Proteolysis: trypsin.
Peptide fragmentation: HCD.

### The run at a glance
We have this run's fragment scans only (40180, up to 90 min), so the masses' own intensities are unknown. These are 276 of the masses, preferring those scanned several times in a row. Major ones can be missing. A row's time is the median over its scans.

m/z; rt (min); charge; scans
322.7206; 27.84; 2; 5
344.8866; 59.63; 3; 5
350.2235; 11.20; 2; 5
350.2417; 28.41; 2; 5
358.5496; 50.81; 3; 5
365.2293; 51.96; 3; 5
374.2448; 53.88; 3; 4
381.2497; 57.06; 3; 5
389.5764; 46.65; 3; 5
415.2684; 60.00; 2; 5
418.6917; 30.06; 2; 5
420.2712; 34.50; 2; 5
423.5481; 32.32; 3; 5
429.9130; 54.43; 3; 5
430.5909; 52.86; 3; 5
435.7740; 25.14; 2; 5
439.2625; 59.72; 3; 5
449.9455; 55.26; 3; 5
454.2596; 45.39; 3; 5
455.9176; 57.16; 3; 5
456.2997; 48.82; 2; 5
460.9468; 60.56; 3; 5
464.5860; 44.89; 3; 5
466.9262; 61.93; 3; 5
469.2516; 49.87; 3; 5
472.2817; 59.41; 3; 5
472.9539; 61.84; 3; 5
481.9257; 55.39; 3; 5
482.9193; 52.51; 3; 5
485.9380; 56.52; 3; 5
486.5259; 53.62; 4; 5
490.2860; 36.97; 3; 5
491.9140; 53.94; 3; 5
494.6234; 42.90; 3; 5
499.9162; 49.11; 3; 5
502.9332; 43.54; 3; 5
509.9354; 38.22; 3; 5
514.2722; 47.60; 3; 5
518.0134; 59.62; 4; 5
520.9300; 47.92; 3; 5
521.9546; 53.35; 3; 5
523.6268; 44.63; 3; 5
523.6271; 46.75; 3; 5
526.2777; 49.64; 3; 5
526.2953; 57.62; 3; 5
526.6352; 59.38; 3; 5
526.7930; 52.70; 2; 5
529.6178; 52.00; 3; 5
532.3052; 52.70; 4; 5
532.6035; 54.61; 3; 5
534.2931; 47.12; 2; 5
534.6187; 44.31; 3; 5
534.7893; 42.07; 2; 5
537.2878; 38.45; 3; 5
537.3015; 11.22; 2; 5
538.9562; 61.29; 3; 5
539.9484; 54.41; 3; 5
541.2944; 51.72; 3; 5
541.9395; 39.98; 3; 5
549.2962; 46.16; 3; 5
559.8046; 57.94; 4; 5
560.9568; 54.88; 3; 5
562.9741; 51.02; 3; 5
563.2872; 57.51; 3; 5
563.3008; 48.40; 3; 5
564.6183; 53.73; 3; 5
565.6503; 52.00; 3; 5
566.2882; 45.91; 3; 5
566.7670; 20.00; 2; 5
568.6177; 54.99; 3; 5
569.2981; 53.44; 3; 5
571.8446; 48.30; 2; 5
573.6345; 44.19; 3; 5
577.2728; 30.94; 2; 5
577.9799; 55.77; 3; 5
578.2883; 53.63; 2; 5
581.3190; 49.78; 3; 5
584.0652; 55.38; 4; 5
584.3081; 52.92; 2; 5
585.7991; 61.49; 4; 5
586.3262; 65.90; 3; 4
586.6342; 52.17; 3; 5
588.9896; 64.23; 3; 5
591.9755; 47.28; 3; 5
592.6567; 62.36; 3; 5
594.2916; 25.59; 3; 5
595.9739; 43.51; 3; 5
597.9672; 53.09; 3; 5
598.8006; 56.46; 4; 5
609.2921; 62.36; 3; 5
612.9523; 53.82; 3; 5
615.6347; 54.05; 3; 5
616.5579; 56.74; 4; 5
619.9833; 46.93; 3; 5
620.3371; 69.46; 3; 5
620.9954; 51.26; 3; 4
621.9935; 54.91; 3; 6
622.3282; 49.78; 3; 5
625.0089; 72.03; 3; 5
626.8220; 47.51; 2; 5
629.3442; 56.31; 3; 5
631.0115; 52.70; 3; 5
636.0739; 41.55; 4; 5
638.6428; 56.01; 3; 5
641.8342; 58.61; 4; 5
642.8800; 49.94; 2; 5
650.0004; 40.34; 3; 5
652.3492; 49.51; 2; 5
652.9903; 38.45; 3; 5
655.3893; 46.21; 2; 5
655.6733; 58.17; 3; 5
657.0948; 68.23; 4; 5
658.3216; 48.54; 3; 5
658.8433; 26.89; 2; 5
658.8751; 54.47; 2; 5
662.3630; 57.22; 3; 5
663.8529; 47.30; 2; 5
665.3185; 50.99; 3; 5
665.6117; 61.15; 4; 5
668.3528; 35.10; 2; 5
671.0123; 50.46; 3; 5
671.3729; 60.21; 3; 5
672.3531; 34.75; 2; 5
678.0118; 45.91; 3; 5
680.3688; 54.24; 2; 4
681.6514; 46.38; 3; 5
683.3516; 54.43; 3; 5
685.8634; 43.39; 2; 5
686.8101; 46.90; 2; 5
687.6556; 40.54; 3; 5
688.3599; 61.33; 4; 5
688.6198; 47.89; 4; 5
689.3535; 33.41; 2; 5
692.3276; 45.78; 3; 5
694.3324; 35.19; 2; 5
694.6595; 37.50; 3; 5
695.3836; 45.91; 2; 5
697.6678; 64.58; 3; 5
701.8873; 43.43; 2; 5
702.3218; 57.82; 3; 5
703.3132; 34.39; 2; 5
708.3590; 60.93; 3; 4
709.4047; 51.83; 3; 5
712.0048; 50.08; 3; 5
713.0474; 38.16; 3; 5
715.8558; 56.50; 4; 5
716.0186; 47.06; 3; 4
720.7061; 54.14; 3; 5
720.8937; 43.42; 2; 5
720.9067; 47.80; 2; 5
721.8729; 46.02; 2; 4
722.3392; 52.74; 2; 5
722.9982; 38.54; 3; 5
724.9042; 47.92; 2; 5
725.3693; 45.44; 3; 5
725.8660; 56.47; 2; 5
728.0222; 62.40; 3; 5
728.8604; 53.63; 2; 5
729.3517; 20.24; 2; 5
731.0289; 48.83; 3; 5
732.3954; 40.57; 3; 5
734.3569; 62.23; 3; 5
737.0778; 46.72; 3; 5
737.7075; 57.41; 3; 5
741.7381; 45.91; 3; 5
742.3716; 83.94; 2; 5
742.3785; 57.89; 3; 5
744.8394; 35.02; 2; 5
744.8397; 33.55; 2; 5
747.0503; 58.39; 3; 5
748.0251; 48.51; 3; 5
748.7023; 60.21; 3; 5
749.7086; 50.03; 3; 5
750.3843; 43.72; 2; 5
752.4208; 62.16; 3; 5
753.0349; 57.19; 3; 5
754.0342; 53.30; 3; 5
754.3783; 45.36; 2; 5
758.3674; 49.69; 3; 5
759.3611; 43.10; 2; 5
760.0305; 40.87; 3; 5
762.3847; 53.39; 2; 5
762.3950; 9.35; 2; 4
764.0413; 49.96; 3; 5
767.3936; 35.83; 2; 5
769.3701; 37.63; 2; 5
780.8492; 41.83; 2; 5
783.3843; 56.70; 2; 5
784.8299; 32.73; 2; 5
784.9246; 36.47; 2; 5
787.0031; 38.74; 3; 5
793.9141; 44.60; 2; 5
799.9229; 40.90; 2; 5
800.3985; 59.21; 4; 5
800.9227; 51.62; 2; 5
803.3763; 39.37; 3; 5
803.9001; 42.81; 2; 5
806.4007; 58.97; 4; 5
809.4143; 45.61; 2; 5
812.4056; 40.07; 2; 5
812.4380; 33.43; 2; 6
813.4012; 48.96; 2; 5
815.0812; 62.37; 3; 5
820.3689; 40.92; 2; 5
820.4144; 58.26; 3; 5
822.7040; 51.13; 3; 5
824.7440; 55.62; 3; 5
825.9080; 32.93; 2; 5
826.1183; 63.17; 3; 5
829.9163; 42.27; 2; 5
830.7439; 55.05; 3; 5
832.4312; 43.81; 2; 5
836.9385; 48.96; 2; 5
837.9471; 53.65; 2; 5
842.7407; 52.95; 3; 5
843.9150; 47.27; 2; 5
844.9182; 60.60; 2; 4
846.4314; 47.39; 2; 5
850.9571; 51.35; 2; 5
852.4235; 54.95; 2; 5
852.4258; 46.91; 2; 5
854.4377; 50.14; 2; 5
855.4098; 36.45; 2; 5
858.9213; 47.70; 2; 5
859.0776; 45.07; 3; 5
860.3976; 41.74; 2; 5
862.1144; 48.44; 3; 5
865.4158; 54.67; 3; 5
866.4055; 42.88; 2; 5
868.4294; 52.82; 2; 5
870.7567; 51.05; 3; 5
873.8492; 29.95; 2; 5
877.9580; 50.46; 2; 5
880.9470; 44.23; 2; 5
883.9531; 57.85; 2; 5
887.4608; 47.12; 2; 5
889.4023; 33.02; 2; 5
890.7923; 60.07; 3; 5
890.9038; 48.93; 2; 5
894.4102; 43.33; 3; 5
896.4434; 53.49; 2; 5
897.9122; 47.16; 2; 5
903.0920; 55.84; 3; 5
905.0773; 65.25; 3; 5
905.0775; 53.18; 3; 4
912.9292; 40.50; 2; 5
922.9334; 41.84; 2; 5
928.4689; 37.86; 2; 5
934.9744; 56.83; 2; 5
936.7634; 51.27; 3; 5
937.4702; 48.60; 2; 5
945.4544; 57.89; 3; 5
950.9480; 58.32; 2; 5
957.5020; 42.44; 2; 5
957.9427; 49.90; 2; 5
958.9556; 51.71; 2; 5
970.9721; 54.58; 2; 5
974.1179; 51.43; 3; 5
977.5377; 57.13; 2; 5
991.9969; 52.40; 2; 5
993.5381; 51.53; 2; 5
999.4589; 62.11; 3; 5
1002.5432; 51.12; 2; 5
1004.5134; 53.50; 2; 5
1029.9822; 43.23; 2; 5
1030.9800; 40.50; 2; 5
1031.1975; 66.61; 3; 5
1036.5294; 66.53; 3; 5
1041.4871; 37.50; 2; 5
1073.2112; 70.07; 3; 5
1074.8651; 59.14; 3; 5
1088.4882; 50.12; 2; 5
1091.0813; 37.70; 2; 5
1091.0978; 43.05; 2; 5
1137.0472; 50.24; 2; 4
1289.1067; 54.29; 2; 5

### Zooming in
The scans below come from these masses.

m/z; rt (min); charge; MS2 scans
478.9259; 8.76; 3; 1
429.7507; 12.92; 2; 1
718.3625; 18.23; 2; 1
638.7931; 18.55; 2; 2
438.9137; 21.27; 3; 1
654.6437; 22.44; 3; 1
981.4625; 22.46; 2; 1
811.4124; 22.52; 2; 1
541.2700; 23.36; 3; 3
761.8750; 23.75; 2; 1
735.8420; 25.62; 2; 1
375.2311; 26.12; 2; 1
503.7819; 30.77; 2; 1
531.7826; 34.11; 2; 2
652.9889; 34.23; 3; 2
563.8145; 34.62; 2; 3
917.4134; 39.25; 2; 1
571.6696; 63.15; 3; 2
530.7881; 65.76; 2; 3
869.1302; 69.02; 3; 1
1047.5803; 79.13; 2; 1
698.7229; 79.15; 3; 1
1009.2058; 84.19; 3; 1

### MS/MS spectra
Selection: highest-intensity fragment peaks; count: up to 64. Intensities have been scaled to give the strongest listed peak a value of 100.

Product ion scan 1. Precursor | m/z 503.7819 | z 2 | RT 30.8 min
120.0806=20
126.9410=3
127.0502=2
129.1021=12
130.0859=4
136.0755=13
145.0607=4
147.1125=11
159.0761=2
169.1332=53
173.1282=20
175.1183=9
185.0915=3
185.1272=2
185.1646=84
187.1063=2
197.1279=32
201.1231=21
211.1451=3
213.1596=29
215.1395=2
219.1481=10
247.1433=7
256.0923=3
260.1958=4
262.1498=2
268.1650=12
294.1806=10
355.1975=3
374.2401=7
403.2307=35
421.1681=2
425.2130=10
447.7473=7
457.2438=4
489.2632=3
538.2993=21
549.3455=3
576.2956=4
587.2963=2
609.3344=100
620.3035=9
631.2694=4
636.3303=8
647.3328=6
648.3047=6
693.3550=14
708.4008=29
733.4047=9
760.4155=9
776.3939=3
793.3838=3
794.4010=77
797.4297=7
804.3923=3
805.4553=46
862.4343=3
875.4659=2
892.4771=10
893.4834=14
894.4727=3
Match: IVTGFDNLK
Reliability: very strong
Peak identities:
a2+: 185.1646
y7+: 794.4010
b2+: 213.1596
immonium F: 120.0806
y6+: 693.3550
y1-H2O+: 129.1021
y1+: 147.1125
y5+: 636.3303
y3+: 374.2401
y2+: 260.1958
y1-NH3+: 130.0859
y4+: 489.2632
y7-H2O+: 776.3939
y8-H2O+: 875.4659
int TGFD: 421.1681

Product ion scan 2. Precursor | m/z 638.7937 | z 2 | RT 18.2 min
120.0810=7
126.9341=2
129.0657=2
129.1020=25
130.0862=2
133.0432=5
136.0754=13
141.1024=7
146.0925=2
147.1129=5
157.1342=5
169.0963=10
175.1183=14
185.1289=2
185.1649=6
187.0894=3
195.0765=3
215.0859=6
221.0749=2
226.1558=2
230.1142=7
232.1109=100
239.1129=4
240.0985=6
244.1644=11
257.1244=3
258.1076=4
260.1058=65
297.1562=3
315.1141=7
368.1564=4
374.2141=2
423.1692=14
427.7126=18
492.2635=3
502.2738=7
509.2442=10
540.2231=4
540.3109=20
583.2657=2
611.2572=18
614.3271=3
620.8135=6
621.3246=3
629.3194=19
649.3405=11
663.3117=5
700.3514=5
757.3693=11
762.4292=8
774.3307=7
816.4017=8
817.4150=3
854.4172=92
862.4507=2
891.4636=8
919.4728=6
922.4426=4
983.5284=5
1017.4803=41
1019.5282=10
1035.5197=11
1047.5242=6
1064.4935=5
Match: C[+57.0215]VYPGC[+57.0215]PQAPK
Reliability: very strong
Peak identities:
a2+: 232.1109
y8+: 854.4172
b2+: 260.1058
y9+: 1017.4803
y1-H2O+: 129.1020
y5+: 540.3109
y8++: 427.7126
int PGC[+57.0215]PQA: 611.2572
b3+: 423.1692
immonium Y: 136.0754
y7+: 757.3693
y2+: 244.1644
y9++: 509.2442
int AP: 169.0963
int AP-CO: 141.1024
int PGC[+57.0215]: 315.1141
a1+: 133.0432
y1+: 147.1129
int PGC[+57.0215]PQ: 540.2231
int PQA: 297.1562
y2-H2O+: 226.1558
y1-NH3+: 130.0862

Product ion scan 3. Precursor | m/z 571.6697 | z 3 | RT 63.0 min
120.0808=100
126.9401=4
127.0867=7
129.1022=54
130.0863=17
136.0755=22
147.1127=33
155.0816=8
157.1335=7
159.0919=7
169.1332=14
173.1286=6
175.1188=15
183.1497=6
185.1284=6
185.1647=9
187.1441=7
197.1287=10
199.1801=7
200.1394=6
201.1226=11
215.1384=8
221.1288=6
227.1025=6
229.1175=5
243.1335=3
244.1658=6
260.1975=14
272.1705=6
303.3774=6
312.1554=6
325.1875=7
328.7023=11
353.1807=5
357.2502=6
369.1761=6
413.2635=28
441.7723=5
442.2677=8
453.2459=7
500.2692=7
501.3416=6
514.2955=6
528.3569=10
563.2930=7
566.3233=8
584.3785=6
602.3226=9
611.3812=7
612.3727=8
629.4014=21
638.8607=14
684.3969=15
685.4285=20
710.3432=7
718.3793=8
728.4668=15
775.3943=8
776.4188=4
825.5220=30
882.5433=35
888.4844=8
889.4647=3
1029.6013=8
Match: IAKEEIFGPVQQIIK
Reliability: very strong
Peak identities:
immonium F: 120.0808
y1-H2O+: 129.1022
y8+: 882.5433
y1+: 147.1127
y7+: 825.5220
y7++: 413.2635
y5+: 629.4014
y1-NH3+: 130.0863
y6+: 728.4668
b6+: 684.3969
int PV-CO: 169.1332
y2+: 260.1975
int PV: 197.1287
int EI-CO: 215.1384
b8+: 888.4844
y9+: 1029.6013
int GP: 155.0816
b4+: 442.2677
y5-NH3+: 612.3727
a2+: 157.1335
int PVQ: 325.1875
int KEEI: 500.2692
int PVQQ: 453.2459
y3++: 187.1441
int GP-CO: 127.0867
b2+: 185.1284
int AK: 200.1394
y4+: 501.3416
y8++: 441.7723
int EI: 243.1335

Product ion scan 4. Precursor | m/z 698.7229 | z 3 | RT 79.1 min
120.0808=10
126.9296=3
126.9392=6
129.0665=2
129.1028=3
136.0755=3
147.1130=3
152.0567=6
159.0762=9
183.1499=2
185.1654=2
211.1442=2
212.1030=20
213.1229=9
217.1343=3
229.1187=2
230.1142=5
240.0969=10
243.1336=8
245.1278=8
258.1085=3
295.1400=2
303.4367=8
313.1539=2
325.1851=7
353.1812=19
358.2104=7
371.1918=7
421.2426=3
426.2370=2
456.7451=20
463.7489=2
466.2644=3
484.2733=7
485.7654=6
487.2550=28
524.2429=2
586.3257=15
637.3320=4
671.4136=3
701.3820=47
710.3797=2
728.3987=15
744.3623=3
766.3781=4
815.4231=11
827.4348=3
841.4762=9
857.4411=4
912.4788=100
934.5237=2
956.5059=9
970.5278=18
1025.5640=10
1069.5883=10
Match: EQILPFLEVIPNPSQLEK
Reliability: very strong
Peak identities:
y8+: 912.4788
y6+: 701.3820
int PFLE: 487.2550
int PN: 212.1030
y8++: 456.7451
b3-H2O+: 353.1812
b8+: 970.5278
b6+: 728.3987
y5-H2O+: 586.3257
y7+: 815.4231
b2-H2O+: 240.0969
immonium F: 120.0808
b9+: 1069.5883
y9+: 1025.5640
b7+: 841.4762
int PF: 245.1278
int LE: 243.1336
b3+: 371.1918
int IPN: 325.1851
int LPF: 358.2104
b4+: 484.2733
a2+: 230.1142
int PNPSQL: 637.3320
b4-H2O+: 466.2644
int PF-CO: 217.1343
y1+: 147.1130
y1-H2O+: 129.1028
b2+: 258.1085
int PNPSQ: 524.2429
int LP: 211.1442
int PSQL: 426.2370
b6-H2O+: 710.3797
int EV: 229.1187
int LP-CO: 183.1499

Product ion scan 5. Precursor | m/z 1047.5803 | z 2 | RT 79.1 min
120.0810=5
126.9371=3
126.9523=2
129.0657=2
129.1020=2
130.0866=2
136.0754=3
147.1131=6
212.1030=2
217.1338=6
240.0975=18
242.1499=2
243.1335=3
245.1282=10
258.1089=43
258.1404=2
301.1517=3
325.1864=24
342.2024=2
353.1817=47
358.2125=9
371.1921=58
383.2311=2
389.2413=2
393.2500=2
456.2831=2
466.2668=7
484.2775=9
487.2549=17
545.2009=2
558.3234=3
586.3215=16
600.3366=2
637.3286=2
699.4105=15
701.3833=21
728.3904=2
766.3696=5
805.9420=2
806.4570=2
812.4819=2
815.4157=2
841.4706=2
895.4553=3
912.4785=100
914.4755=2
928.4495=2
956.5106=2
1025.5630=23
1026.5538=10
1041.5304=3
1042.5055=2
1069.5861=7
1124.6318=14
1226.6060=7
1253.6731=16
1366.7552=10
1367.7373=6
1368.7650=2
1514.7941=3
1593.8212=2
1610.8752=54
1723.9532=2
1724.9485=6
The same neutral mass as scan 4, at another charge and at about the same time. The peaks in common include scan 4's b6+, b7+, b9+, y1+, y6+, y7+, y8+ and y9+.
Match: EQILPFLEVIPNPSQLEK
Reliability: very strong
Peak identities:
y8+: 912.4785
b3+: 371.1921
y14+: 1610.8752
b3-H2O+: 353.1817
b2+: 258.1089
int IPN: 325.1864
y9+: 1025.5630
y6+: 701.3833
b2-H2O+: 240.0975
int PFLE: 487.2549
y5-H2O+: 586.3215
y11+: 1253.6731
int PFLEVI: 699.4105
y10+: 1124.6318
y12+: 1366.7552
int PF: 245.1282
b4+: 484.2775
int LPF: 358.2125
b4-H2O+: 466.2668
b9+: 1069.5861
y1+: 147.1131
int PF-CO: 217.1338
immonium F: 120.0810
y8-NH3+: 895.4553
int LE: 243.1335
y14++: 805.9420
int PN: 212.1030
b7+: 841.4706
y7+: 815.4157
b6+: 728.3904
int PNPSQL: 637.3286
y2-H2O+: 258.1404
y15+: 1723.9532
y1-H2O+: 129.1020
int LEV: 342.2024
a4+: 456.2831
y1-NH3+: 130.0866
y3+: 389.2413
int QI: 242.1499

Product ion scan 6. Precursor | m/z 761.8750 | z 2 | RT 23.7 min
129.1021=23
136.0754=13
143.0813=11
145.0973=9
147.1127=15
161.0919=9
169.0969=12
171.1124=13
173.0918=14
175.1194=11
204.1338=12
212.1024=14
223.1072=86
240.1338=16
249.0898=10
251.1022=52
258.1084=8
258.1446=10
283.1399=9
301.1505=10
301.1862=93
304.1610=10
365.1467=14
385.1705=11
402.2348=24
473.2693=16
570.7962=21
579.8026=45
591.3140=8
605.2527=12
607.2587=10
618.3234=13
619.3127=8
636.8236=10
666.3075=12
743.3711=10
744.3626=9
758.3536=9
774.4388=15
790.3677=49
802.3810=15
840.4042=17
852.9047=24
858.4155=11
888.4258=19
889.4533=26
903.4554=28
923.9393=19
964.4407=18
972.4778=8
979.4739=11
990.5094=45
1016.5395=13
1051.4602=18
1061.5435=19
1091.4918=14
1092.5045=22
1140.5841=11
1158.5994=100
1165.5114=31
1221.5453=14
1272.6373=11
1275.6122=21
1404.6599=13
Match: SYNPATDSTIATPGK
Reliability: very strong
Peak identities:
y12+: 1158.5994
y3+: 301.1862
a2+: 223.1072
b2+: 251.1022
y10+: 990.5094
y12++: 579.8026
y9+: 889.4533
y4+: 402.2348
y1-H2O+: 129.1021
y12-H2O++: 570.7962
y11+: 1061.5435
y5+: 473.2693
y1+: 147.1127
y8+: 774.4388
int NP: 212.1024
int AT: 173.0918
b3+: 365.1467
immonium Y: 136.0754
int PA: 169.0969
y2+: 204.1338
int PATD: 385.1705
y12-H2O+: 1140.5841
y13+: 1272.6373
y13++: 636.8236
int AT-CO: 145.0973
int NPA: 283.1399

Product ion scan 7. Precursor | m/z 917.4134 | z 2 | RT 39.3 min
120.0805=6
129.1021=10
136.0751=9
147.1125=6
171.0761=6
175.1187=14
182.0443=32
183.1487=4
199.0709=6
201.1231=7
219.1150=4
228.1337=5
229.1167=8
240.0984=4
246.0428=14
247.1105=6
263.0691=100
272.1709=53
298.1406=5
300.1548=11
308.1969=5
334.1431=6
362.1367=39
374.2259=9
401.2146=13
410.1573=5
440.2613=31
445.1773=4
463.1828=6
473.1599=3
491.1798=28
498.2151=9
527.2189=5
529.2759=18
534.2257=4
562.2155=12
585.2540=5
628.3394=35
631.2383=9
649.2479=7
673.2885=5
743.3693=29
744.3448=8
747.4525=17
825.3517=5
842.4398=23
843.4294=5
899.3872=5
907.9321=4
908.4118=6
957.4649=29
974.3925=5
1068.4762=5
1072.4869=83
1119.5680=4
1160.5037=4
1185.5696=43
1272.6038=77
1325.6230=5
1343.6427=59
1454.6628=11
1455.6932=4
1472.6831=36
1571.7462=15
Match: DM[+15.9949]VEASIDDVDVQEPR
Reliability: very strong
Peak identities:
b2+: 263.0691
y9+: 1072.4869
y11+: 1272.6038
y12+: 1343.6427
y2+: 272.1709
y10+: 1185.5696
b3+: 362.1367
y13+: 1472.6831
y5+: 628.3394
y6+: 743.3693
y8+: 957.4649
b4+: 491.1798
y7+: 842.4398
y4+: 529.2759
y14+: 1571.7462
y1+: 175.1187
y3+: 401.2146
b5+: 562.2155
int VEA: 300.1548
y13-H2O+: 1454.6628
b6-H2O+: 631.2383
b5-CH4SO+: 498.2151
int VE: 229.1167
b6+: 649.2479
int SI: 201.1231
b2-CH4SO+: 199.0709
precursor-H2O++: 908.4118
a3+: 334.1431
a4+: 463.1828
int M[+15.9949]V: 247.1105
y12-H2O+: 1325.6230
b3-CH4SO+: 298.1406
b6-CH4SO+: 585.2540
int VQ: 228.1337
a5+: 534.2257
int M[+15.9949]V-CO: 219.1150

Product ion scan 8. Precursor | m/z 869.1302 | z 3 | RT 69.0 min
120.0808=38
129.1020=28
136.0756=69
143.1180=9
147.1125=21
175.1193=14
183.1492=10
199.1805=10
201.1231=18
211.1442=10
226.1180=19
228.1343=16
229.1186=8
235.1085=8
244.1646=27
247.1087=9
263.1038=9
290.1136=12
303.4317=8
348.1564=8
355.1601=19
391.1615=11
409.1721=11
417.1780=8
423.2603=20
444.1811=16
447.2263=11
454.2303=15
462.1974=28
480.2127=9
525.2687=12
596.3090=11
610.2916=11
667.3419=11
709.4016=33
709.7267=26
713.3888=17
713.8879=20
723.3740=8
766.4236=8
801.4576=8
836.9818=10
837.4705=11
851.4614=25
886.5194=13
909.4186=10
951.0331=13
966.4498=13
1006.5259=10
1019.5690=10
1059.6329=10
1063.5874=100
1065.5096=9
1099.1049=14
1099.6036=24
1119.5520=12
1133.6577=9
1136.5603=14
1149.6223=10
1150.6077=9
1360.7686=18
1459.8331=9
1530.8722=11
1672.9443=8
Match: GSYTAPQEVAAAVDSVTKADILTVAK
Reliability: strong
Peak identities:
y21++: 1063.5874
immonium Y: 136.0756
b5-H2O+: 462.1974
y1-H2O+: 129.1020
y22++ iso1: 1099.6036
y1+: 147.1125
int PQE: 355.1601
int PQ: 226.1180
y13+: 1360.7686
y2-NH3+: 201.1231
int PQEV: 454.2303
b23-NH3++: 1136.5603
y22++: 1099.1049
y19++: 951.0331
b3-H2O+: 290.1136
int PQEVA: 525.2687
b4-H2O+: 391.1615
y15+: 1530.8722
b4+: 409.1721
y17++: 836.9818
y23++: 1149.6223
y10+: 1059.6329
y14+: 1459.8331
b5+: 480.2127
y17+: 1672.9443
y16++: 801.4576
int EV: 229.1186

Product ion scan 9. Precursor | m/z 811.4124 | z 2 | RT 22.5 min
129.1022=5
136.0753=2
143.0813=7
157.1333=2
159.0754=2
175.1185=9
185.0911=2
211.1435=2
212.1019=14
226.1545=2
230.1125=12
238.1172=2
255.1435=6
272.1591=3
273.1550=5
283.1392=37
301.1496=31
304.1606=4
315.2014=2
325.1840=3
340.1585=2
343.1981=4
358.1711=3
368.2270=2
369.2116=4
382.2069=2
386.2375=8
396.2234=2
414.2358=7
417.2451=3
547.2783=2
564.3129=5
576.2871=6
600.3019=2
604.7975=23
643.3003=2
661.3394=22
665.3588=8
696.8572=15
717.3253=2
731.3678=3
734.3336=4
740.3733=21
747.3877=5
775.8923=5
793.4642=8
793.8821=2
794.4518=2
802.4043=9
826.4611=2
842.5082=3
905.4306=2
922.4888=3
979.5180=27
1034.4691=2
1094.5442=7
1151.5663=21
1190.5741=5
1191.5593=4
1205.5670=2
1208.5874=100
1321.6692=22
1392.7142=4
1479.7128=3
Match: AASAIGGDGEKTFIER
Reliability: very strong
Peak identities:
y11+: 1208.5874
b4-H2O+: 283.1392
b4+: 301.1496
y8+: 979.5180
y11++: 604.7975
y12++: 661.3394
y12+: 1321.6692
y14++: 740.3733
y10+: 1151.5663
y13++: 696.8572
b3-H2O+: 212.1019
b3+: 230.1125
precursor-H2O++: 802.4043
y1+: 175.1185
y5+: 665.3588
a5+: 386.2375
y9+: 1094.5442
b2+: 143.0813
b5+: 414.2358
y10++: 576.2871
y15++: 775.8923
a4+: 273.1550
y11-H2O+: 1190.5741
y4+: 564.3129
int ASAI: 343.1981
y2+: 304.1606
y13+: 1392.7142
y11-NH3+: 1191.5593
y3+: 417.2451
y14-H2O++: 731.3678
y7+: 922.4888
int SAI: 272.1591
int AS: 159.0754
b8+: 643.3003
b5-H2O+: 396.2234
b13+: 1205.5670

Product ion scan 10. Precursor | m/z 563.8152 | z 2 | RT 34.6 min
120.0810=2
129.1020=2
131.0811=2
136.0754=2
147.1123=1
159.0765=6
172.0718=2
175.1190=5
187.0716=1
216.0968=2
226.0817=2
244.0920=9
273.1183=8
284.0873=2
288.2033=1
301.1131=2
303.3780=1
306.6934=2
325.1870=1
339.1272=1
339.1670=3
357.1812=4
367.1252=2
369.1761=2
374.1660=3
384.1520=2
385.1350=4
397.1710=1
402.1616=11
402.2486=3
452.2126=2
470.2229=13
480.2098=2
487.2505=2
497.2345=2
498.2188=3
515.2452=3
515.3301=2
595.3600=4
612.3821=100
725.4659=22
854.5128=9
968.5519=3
Match: TGNELPINLR
Reliability: very strong
Peak identities:
y5+: 612.3821
y6+: 725.4659
b4+: 402.1616
y7+: 854.5128
int NE: 244.0920
b3+: 273.1183
b2+: 159.0765
y1+: 175.1190
b4-NH3+: 385.1350
y5-NH3+: 595.3600
b5-NH3+: 498.2188
y8+: 968.5519
y3+: 402.2486
b5+: 515.2452
a4+: 374.1660
a2+: 131.0811
y5++: 306.6934
b4-H2O+: 384.1520
a5+: 487.2505
int NE-H2O: 226.0817
y4+: 515.3301
int GNE: 301.1131
int GN: 172.0718
int NE-CO: 216.0968
b5-H2O+: 497.2345
int PIN: 325.1870
y2+: 288.2033

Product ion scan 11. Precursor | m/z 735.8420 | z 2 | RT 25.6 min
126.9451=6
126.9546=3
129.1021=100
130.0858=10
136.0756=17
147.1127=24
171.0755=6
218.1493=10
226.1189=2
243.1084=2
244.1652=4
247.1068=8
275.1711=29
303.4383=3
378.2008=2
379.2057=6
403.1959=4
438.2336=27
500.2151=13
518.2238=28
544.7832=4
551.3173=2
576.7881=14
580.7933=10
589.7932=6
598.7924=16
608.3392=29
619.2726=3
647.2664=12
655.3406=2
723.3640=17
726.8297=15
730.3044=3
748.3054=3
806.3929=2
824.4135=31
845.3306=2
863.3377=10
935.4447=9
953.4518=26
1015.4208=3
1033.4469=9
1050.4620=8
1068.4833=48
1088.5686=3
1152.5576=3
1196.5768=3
Match: [-17.0265]-QYKDETDGLYGAK
Reliability: very strong
Peak identities:
y1-H2O+: 129.1021
y10+: 1068.4833
y8+: 824.4135
y3+: 275.1711
y6+: 608.3392
b4+: 518.2238
y4+: 438.2336
y9+: 953.4518
y1+: 147.1127
immonium Y: 136.0756
y7+: 723.3640
y11++: 598.7924
precursor-H2O++: 726.8297
b4-H2O+: 500.2151
b5+: 647.2664
y1-NH3+: 130.0858
b7+: 863.3377
y2+: 218.1493
b9+: 1033.4469
y9-H2O+: 935.4447
a2+: 247.1068
y10-H2O+: 1050.4620
b3+: 403.1959
a5+: 619.2726
y11+: 1196.5768
b6-H2O+: 730.3044
b7-H2O+: 845.3306
y5+: 551.3173

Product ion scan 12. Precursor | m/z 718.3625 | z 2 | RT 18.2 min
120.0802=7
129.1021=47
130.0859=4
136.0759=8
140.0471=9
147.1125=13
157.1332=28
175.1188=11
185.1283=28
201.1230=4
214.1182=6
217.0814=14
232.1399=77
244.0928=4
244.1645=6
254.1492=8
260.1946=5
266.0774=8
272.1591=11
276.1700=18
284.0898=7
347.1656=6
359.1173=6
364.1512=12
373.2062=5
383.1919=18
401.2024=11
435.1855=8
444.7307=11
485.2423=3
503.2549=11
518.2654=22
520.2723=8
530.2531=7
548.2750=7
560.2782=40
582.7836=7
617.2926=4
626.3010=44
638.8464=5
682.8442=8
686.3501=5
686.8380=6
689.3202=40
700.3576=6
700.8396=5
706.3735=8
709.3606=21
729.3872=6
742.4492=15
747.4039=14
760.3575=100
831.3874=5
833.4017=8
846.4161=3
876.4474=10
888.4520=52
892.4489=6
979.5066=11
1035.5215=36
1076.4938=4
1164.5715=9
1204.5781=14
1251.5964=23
Match: ALSEFKAEGGVDGR
Reliability: very strong
Peak identities:
y8+: 760.3575
y2+: 232.1399
y9+: 888.4520
y12++: 626.3010
y7+: 689.3202
y6+: 560.2782
y10+: 1035.5215
b2+: 185.1283
a2+: 157.1332
y12+: 1251.5964
y10++: 518.2654
precursor-H2O++: 709.3606
int FK: 276.1700
b4-H2O+: 383.1919
b12+: 1204.5781
b7+: 747.4039
int SE: 217.0814
int SEF: 364.1512
y9++: 444.7307
b4+: 401.2024
y5+: 503.2549
y1+: 175.1188
b3+: 272.1591
b8+: 876.4474
y11+: 1164.5715
y13++: 682.8442
a5+: 520.2723
b3-H2O+: 254.1492
b5+: 548.2750
immonium F: 120.0802
y11++: 582.7836
y3+: 347.1656
b7-H2O+: 729.3872
a3+: 244.1645
int GGV: 214.1182
a4+: 373.2062
int EGG: 244.0928
y12-H2O++: 617.2926
int LS: 201.1230
y5-H2O+: 485.2423

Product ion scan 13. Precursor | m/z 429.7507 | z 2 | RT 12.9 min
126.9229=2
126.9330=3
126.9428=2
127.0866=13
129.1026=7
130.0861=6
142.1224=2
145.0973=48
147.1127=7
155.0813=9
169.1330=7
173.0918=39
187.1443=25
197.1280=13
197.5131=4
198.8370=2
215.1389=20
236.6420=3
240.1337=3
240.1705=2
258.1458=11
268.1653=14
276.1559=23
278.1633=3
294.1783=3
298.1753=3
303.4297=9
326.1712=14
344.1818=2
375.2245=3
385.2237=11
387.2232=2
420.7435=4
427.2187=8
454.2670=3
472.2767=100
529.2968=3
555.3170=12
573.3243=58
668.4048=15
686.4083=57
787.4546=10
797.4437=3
Match: ATLTPVEK
Reliability: very strong
Peak identities:
y4+: 472.2767
y5+: 573.3243
y6+: 686.4083
a2+: 145.0973
b2+: 173.0918
int TL-CO: 187.1443
y2+: 276.1559
int TL: 215.1389
b3-H2O+: 268.1653
int PVE: 326.1712
int PV: 197.1280
y5-H2O+: 555.3170
y2-H2O+: 258.1458
y7-H2O++: 385.2237
y7+: 787.4546
b2-H2O+: 155.0813
int TPVE: 427.2187
y1-H2O+: 129.1026
y1+: 147.1127
int PV-CO: 169.1330
y1-NH3+: 130.0861
precursor-H2O++: 420.7435
y4-H2O+: 454.2670
y3+: 375.2245
int TPV: 298.1753
y4++: 236.6420
y5-H2O++: 278.1633
b4+: 387.2232

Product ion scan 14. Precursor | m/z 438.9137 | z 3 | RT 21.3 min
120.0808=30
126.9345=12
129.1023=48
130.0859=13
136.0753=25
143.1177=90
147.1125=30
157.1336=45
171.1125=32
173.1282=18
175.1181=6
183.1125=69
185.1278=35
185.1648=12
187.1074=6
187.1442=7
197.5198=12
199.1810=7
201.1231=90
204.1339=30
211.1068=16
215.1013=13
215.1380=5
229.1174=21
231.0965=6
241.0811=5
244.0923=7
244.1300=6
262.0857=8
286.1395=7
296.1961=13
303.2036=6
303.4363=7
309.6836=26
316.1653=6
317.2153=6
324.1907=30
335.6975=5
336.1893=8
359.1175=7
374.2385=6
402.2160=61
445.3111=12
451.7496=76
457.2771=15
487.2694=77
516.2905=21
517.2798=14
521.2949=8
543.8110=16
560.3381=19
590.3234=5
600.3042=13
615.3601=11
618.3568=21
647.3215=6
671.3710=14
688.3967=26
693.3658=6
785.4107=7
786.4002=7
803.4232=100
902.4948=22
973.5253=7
Match: EVIAVDQDKLGK
Reliability: very strong
Peak identities:
y7+: 803.4232
int AV-CO: 143.1177
a2+: 201.1231
y9++: 487.2694
y8++: 451.7496
y7++: 402.2160
y1-H2O+: 129.1023
int IA-CO: 157.1336
int IA: 185.1278
int AV: 171.1125
y1+: 147.1125
b3-H2O+: 324.1907
y2+: 204.1339
y6+: 688.3967
y8+: 902.4948
b2+: 229.1174
y5+: 560.3381
y10++: 543.8110
b2-H2O+: 211.1068
y6-NH3+: 671.3710
int VD: 215.1013
y1-NH3+: 130.0859
y4+: 445.3111
y6-NH3++: 336.1893
y7-H2O+: 785.4107
y9+: 973.5253
int DQ: 244.0923
int DQD: 359.1175
y7-NH3+: 786.4002
int AVD: 286.1395
y3+: 317.2153
y2-NH3+: 187.1074
int DK: 244.1300
y6-H2O++: 335.6975

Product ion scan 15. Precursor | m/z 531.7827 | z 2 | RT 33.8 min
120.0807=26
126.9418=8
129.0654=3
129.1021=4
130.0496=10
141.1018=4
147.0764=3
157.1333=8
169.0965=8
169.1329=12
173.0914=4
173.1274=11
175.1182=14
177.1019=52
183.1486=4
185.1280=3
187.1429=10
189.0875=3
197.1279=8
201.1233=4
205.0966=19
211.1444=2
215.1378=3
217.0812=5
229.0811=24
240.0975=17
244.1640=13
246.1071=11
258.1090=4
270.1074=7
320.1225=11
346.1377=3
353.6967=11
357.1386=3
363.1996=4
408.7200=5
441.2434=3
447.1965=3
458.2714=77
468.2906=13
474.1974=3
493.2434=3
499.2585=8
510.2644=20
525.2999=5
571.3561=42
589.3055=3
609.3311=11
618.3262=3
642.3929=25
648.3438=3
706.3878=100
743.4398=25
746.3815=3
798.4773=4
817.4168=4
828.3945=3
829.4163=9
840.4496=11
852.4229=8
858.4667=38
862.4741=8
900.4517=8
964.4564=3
Match: GFDTALPVSR
Reliability: very strong
Peak identities:
y4+: 458.2714
a2+: 177.1019
y5+: 571.3561
y8+: 858.4667
immonium F: 120.0807
y6+: 642.3929
y7+: 743.4398
b2+: 205.0966
y1+: 175.1182
int PV-CO: 169.1329
b3+: 320.1225
y8-H2O+: 840.4496
int PV: 197.1279
int AL-CO: 157.1333
int DT: 217.0812
int TA: 173.0914
int LP-CO: 183.1486
int AL: 185.1280
b5-H2O+: 474.1974
y4-NH3+: 441.2434
int DT-CO: 189.0875
int LP: 211.1444

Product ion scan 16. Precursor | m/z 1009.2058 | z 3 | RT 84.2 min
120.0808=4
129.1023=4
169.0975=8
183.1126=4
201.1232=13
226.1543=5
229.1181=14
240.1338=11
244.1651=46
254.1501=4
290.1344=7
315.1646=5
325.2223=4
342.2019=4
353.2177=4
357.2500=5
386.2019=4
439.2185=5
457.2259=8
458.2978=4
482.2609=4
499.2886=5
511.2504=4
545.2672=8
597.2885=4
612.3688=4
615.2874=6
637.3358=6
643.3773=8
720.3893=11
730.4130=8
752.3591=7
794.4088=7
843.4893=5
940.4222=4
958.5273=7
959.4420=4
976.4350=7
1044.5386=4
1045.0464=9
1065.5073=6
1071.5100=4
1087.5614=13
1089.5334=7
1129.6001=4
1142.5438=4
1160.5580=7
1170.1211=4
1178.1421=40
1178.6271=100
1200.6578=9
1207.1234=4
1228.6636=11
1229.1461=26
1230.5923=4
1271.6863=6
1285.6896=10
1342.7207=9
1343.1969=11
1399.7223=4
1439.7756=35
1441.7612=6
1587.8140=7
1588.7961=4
Match: EVIDLTPGIFLNLVGVRPPQDDSEVFR
Reliability: strong
Peak identities:
y21++: 1178.1421
y26-H2O++: 1439.7756
b2+: 229.1181
a2+: 201.1232
y22++: 1228.6636
y24++: 1342.7207
y18++ iso1: 1045.0464
b4+: 457.2259
y6+: 752.3591
y5+: 637.3358
b4-H2O+: 439.2185
y18++: 1044.5386
b3+: 342.2019
y20++: 1129.6001
immonium F: 120.0808

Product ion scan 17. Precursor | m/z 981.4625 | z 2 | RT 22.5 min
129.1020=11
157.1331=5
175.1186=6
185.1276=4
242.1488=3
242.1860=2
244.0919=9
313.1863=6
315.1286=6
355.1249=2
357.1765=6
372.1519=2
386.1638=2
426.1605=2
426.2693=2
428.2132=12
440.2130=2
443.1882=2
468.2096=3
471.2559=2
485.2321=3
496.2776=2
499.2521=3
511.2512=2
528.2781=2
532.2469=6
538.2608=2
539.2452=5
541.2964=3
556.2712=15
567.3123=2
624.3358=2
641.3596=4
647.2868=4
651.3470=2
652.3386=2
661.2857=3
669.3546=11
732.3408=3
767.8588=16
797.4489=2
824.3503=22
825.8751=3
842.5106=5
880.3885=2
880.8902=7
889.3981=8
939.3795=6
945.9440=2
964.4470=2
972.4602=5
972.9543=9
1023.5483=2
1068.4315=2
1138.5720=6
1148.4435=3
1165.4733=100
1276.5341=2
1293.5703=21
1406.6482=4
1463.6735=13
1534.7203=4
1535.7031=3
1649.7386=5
Match: AIQDAGLKPEDYENNER
Reliability: very strong
Peak identities:
y9+: 1165.4733
y6+: 824.3503
y10+: 1293.5703
y13++: 767.8588
b6+: 556.2712
y12+: 1463.6735
b4+: 428.2132
b7+: 669.3546
precursor-NH3++: 972.9543
int QD: 244.0919
y15++: 889.3981
y15-NH3++: 880.8902
b11+: 1138.5720
y1+: 175.1186
b3+: 313.1863
y7+: 939.3795
int IQD: 357.1765
int QDA: 315.1286
y4+: 532.2469
a2+: 157.1331
precursor-H2O++: 972.4602
y14+: 1649.7386
b6-NH3+: 539.2452
y13+: 1534.7203
a7+: 641.3596
y11+: 1406.6482
b2+: 185.1276
y10++: 647.2868
b5+: 499.2521
y9-NH3+: 1148.4435
y12++: 732.3408
y5+: 661.2857
int IQ: 242.1488
b7-H2O+: 651.3470
y16++: 945.9440
b6-H2O+: 538.2608
y15-H2O++: 880.3885
a5+: 471.2559
int QDAG: 372.1519
b8+: 797.4489
y10-NH3+: 1276.5341
a6+: 528.2781
int LK: 242.1860
b10+: 1023.5483

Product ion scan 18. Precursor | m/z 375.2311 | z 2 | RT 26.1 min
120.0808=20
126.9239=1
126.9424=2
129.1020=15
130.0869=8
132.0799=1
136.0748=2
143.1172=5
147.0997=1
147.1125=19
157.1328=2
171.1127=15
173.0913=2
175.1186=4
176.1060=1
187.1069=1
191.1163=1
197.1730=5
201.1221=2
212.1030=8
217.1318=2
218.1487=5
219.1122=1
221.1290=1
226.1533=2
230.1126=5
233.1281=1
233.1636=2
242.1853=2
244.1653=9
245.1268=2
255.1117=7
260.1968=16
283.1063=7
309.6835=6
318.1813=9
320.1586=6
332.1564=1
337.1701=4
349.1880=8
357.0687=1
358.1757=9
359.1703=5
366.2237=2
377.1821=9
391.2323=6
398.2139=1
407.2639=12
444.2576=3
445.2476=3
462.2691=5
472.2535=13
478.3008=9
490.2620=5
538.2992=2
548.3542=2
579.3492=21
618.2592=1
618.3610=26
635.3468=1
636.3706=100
Match: IGTAFLK
Reliability: very strong
Peak identities:
y6+: 636.3706
y6-H2O+: 618.3610
y5+: 579.3492
immonium F: 120.0808
y1+: 147.1125
y2+: 260.1968
y1-H2O+: 129.1020
b2+: 171.1127
b5-H2O+: 472.2535
y3+: 407.2639
y4+: 478.3008
a3+: 244.1653
int GTAF: 377.1821
int GTA-H2O: 212.1030
y1-NH3+: 130.0869
int TAF: 320.1586
y6-H2O++: 309.6835
a2+: 143.1172
a5+: 462.2691
b5+: 490.2620
int GTA: 230.1126
precursor-H2O++: 366.2237
y2-H2O+: 242.1853
int TA: 173.0913
int AF: 219.1122
int AF-CO: 191.1163

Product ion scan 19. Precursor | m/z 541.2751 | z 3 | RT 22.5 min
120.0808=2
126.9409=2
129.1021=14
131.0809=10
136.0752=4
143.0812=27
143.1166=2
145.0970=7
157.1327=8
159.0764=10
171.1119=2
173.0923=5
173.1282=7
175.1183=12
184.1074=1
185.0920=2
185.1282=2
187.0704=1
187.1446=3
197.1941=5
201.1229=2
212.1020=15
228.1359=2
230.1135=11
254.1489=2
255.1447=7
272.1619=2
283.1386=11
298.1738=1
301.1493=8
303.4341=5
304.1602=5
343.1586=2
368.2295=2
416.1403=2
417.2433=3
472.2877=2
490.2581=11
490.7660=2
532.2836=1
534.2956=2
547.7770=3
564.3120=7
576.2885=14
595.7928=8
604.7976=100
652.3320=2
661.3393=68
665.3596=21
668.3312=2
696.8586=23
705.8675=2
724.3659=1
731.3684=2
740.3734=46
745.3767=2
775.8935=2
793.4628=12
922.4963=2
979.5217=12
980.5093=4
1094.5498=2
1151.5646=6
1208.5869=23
Same neutral mass as scan 9, at another charge and at about the same time. The peaks in common include scan 9's y10+, y10++, y11+, y11++, y12++, y13++, y14++ and y15++.
Match: AASAIGGDGEKTFIER
Reliability: strong
Peak identities:
y11++: 604.7976
y12++: 661.3393
y14++: 740.3734
b2+: 143.0812
y13++: 696.8586
y11+: 1208.5869
y5+: 665.3596
b3-H2O+: 212.1020
y10++: 576.2885
y6+: 793.4628
y1+: 175.1183
y8+: 979.5217
b4-H2O+: 283.1386
b3+: 230.1135
y8++: 490.2581
int AS: 159.0764
int AS-CO: 131.0809
int AI-CO: 157.1327
b4+: 301.1493
y11-H2O++: 595.7928
y4+: 564.3120
y10+: 1151.5646
y2+: 304.1602
y9++: 547.7770
y3+: 417.2433
y15++: 775.8935
int SAI-H2O: 254.1489
y14-H2O++: 731.3684
int AI: 185.1282
immonium F: 120.0808
y12-H2O++: 652.3320
int IGGD: 343.1586
y7+: 922.4963
int IG: 171.1119
y9+: 1094.5498
int SAI: 272.1619
int IGG: 228.1359
int IG-CO: 143.1166
int GE: 187.0704

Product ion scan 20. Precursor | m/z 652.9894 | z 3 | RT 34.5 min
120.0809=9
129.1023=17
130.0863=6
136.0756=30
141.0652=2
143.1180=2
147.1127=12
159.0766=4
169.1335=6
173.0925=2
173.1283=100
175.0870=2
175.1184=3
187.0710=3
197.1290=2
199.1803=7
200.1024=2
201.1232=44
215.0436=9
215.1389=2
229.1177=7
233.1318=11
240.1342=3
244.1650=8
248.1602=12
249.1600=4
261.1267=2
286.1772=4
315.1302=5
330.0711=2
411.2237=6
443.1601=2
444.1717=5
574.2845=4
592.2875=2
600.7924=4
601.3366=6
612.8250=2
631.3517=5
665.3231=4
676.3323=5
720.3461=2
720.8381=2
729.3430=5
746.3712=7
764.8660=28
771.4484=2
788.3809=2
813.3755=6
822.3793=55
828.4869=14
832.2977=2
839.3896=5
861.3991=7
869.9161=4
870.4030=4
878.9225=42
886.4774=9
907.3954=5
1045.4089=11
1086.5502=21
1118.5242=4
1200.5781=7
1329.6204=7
Match: SLIDAQENPKDATYYTK
Reliability: very strong
Peak identities:
a2+: 173.1283
y14++: 822.3793
b2+: 201.1232
y15++: 878.9225
immonium Y: 136.0756
y13++: 764.8660
y9+: 1086.5502
y1-H2O+: 129.1023
y2+: 248.1602
y1+: 147.1127
int ID: 229.1177
y11+: 1329.6204
y10+: 1200.5781
y7+: 861.3991
y6+: 746.3712
y1-NH3+: 130.0863
y3+: 411.2237
y14-H2O++: 813.3755
y12++: 729.3430
int PKDATY: 676.3323
int DAQ: 315.1302
int DAQE: 444.1717
y4+: 574.2845
y11++: 665.3231
int DA-CO: 159.0766
y15-H2O++: 869.9161
y10++: 600.7924
y15-NH3++: 870.4030
int DA: 187.0710
y12-H2O++: 720.3461
int AQ: 200.1024
int AT: 173.0925
y10-NH3++: 592.2875
y12-NH3++: 720.8381

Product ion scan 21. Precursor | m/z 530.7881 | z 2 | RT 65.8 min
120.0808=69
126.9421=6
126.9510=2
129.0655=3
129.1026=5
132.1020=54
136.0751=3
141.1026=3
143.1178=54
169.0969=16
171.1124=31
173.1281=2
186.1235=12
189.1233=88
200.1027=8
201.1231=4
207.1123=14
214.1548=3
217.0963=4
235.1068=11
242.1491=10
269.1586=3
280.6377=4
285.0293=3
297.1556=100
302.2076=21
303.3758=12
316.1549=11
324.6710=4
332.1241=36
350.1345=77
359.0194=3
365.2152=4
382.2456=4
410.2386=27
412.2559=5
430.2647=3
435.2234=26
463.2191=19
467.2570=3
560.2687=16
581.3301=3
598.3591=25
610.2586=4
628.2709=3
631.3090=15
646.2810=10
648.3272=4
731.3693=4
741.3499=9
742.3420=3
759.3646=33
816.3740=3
Match: FSDLPAQLGL
Reliability: very strong
Peak identities:
int PAQ: 297.1556
y2+: 189.1233
b3+: 350.1345
immonium F: 120.0808
y1+: 132.1020
b3-H2O+: 332.1241
b7+: 759.3646
y2-H2O+: 171.1124
int LPAQ: 410.2386
a4+: 435.2234
y6+: 598.3591
y3+: 302.2076
b4+: 463.2191
int PA: 169.0969
b5+: 560.2687
b6+: 631.3090
a2+: 207.1123
b2+: 235.1068
int QL: 242.1491
b7-H2O+: 741.3499
int AQ: 200.1027
y4-H2O+: 412.2559
a7+: 731.3693
b2-H2O+: 217.0963
b7-NH3+: 742.3420
int QL-CO: 214.1548
int PA-CO: 141.1026
y4+: 430.2647
y6-NH3+: 581.3301

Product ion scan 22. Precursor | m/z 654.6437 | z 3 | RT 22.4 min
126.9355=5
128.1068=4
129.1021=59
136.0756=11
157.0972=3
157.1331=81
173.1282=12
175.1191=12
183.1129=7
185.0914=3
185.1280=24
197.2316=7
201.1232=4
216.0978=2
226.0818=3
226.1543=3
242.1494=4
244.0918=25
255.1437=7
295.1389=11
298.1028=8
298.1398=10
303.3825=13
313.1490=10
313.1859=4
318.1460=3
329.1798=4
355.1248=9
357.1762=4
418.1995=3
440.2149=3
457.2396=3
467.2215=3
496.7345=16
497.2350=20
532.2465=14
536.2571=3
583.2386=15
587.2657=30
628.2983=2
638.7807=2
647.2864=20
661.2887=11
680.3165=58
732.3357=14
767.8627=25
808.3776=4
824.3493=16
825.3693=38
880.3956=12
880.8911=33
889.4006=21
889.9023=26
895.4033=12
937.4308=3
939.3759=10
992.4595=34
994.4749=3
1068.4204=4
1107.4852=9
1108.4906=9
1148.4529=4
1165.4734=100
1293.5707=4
Same neutral mass as scan 17, in a different charge state and at about the same time. The peaks in common include that scan's y6+, y7+, y9+, y10+, y10++, y12++, y13++ and y15++.
Match: AIQDAGLKPEDYENNER
Reliability: very strong
Peak identities:
y9+: 1165.4734
a2+: 157.1331
y14++: 825.3693
y15-NH3++: 880.8911
y15++ iso1: 889.9023
y13++: 767.8627
int QD: 244.0918
b2+: 185.1280
y15++: 889.4006
y10++: 647.2864
y6+: 824.3493
y9++: 583.2386
y4+: 532.2465
y12++: 732.3357
y15-H2O++: 880.3956
y1+: 175.1191
immonium Y: 136.0756
y5+: 661.2887
y7+: 939.3759
y10+: 1293.5707
int IQD: 357.1762
int IQ: 242.1494
b3+: 313.1859
y8+: 1068.4204
y9-NH3+: 1148.4529
y16-NH3++: 937.4308
y3+: 418.1995
int KP: 226.1543
y10-NH3++: 638.7807
int QD-CO: 216.0978

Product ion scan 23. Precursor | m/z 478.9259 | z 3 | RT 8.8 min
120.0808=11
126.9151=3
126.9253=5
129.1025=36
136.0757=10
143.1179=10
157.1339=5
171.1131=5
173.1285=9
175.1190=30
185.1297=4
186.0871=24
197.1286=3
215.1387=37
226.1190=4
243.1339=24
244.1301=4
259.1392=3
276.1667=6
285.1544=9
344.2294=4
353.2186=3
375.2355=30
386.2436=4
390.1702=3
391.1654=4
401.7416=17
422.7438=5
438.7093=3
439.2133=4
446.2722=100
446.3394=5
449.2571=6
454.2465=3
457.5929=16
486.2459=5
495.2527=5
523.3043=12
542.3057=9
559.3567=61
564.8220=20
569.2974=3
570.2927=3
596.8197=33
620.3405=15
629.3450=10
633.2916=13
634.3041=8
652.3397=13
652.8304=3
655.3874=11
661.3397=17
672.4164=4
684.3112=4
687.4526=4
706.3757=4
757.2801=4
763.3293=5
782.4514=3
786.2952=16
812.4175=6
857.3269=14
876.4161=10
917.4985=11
Match: LEM[+15.9949]KDDKLAVTR
Reliability: very strong
Peak identities:
y4+: 446.2722
y5+: 559.3567
a2+: 215.1387
y10++: 596.8197
y1+: 175.1190
y3+: 375.2355
b2+: 243.1339
y10-CH4SO++: 564.8220
y11++: 661.3397
y7++: 401.7416
precursor-CH4SO+++: 457.5929
y11-H2O++: 652.3397
b5+: 633.2916
y9++: 523.3043
y8+: 917.4985
y11-CH4SO++: 629.3450
b7+: 876.4161
int AV-CO: 143.1179
b7-CH4SO+: 812.4175
y2+: 276.1667
b8++: 495.2527
b8-H2O++: 486.2459
int LA-CO: 157.1339
int AV: 171.1131
int LA: 185.1297
y6++: 344.2294
int M[+15.9949]KD: 391.1654
y6+: 687.4526
int KD: 244.1301
y2-NH3+: 259.1392
b5-CH4SO+: 569.2974
y11-NH3++: 652.8304
b7++: 438.7093
b3+: 390.1702

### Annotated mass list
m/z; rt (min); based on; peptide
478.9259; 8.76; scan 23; LEM[+15.9949]KDDKLAVTR
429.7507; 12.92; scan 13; ATLTPVEK
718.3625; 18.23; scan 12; ALSEFKAEGGVDGR
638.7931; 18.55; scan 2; C[+57.0215]VYPGC[+57.0215]PQAPK
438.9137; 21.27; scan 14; EVIAVDQDKLGK
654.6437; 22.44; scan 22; AIQDAGLKPEDYENNER
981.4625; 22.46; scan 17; AIQDAGLKPEDYENNER
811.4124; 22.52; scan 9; AASAIGGDGEKTFIER
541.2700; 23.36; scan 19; AASAIGGDGEKTFIER
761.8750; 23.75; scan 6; SYNPATDSTIATPGK
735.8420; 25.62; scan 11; [-17.0265]-QYKDETDGLYGAK
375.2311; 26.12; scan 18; IGTAFLK
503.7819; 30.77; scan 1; IVTGFDNLK
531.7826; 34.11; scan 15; GFDTALPVSR
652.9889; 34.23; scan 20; SLIDAQENPKDATYYTK
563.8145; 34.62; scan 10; TGNELPINLR
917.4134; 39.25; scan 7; DM[+15.9949]VEASIDDVDVQEPR
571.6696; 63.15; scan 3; IAKEEIFGPVQQIIK
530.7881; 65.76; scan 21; FSDLPAQLGL
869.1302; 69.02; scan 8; GSYTAPQEVAAAVDSVTKADILTVAK
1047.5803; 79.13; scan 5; EQILPFLEVIPNPSQLEK
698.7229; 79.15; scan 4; EQILPFLEVIPNPSQLEK
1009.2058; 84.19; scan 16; EVIDLTPGIFLNLVGVRPPQDDSEVFR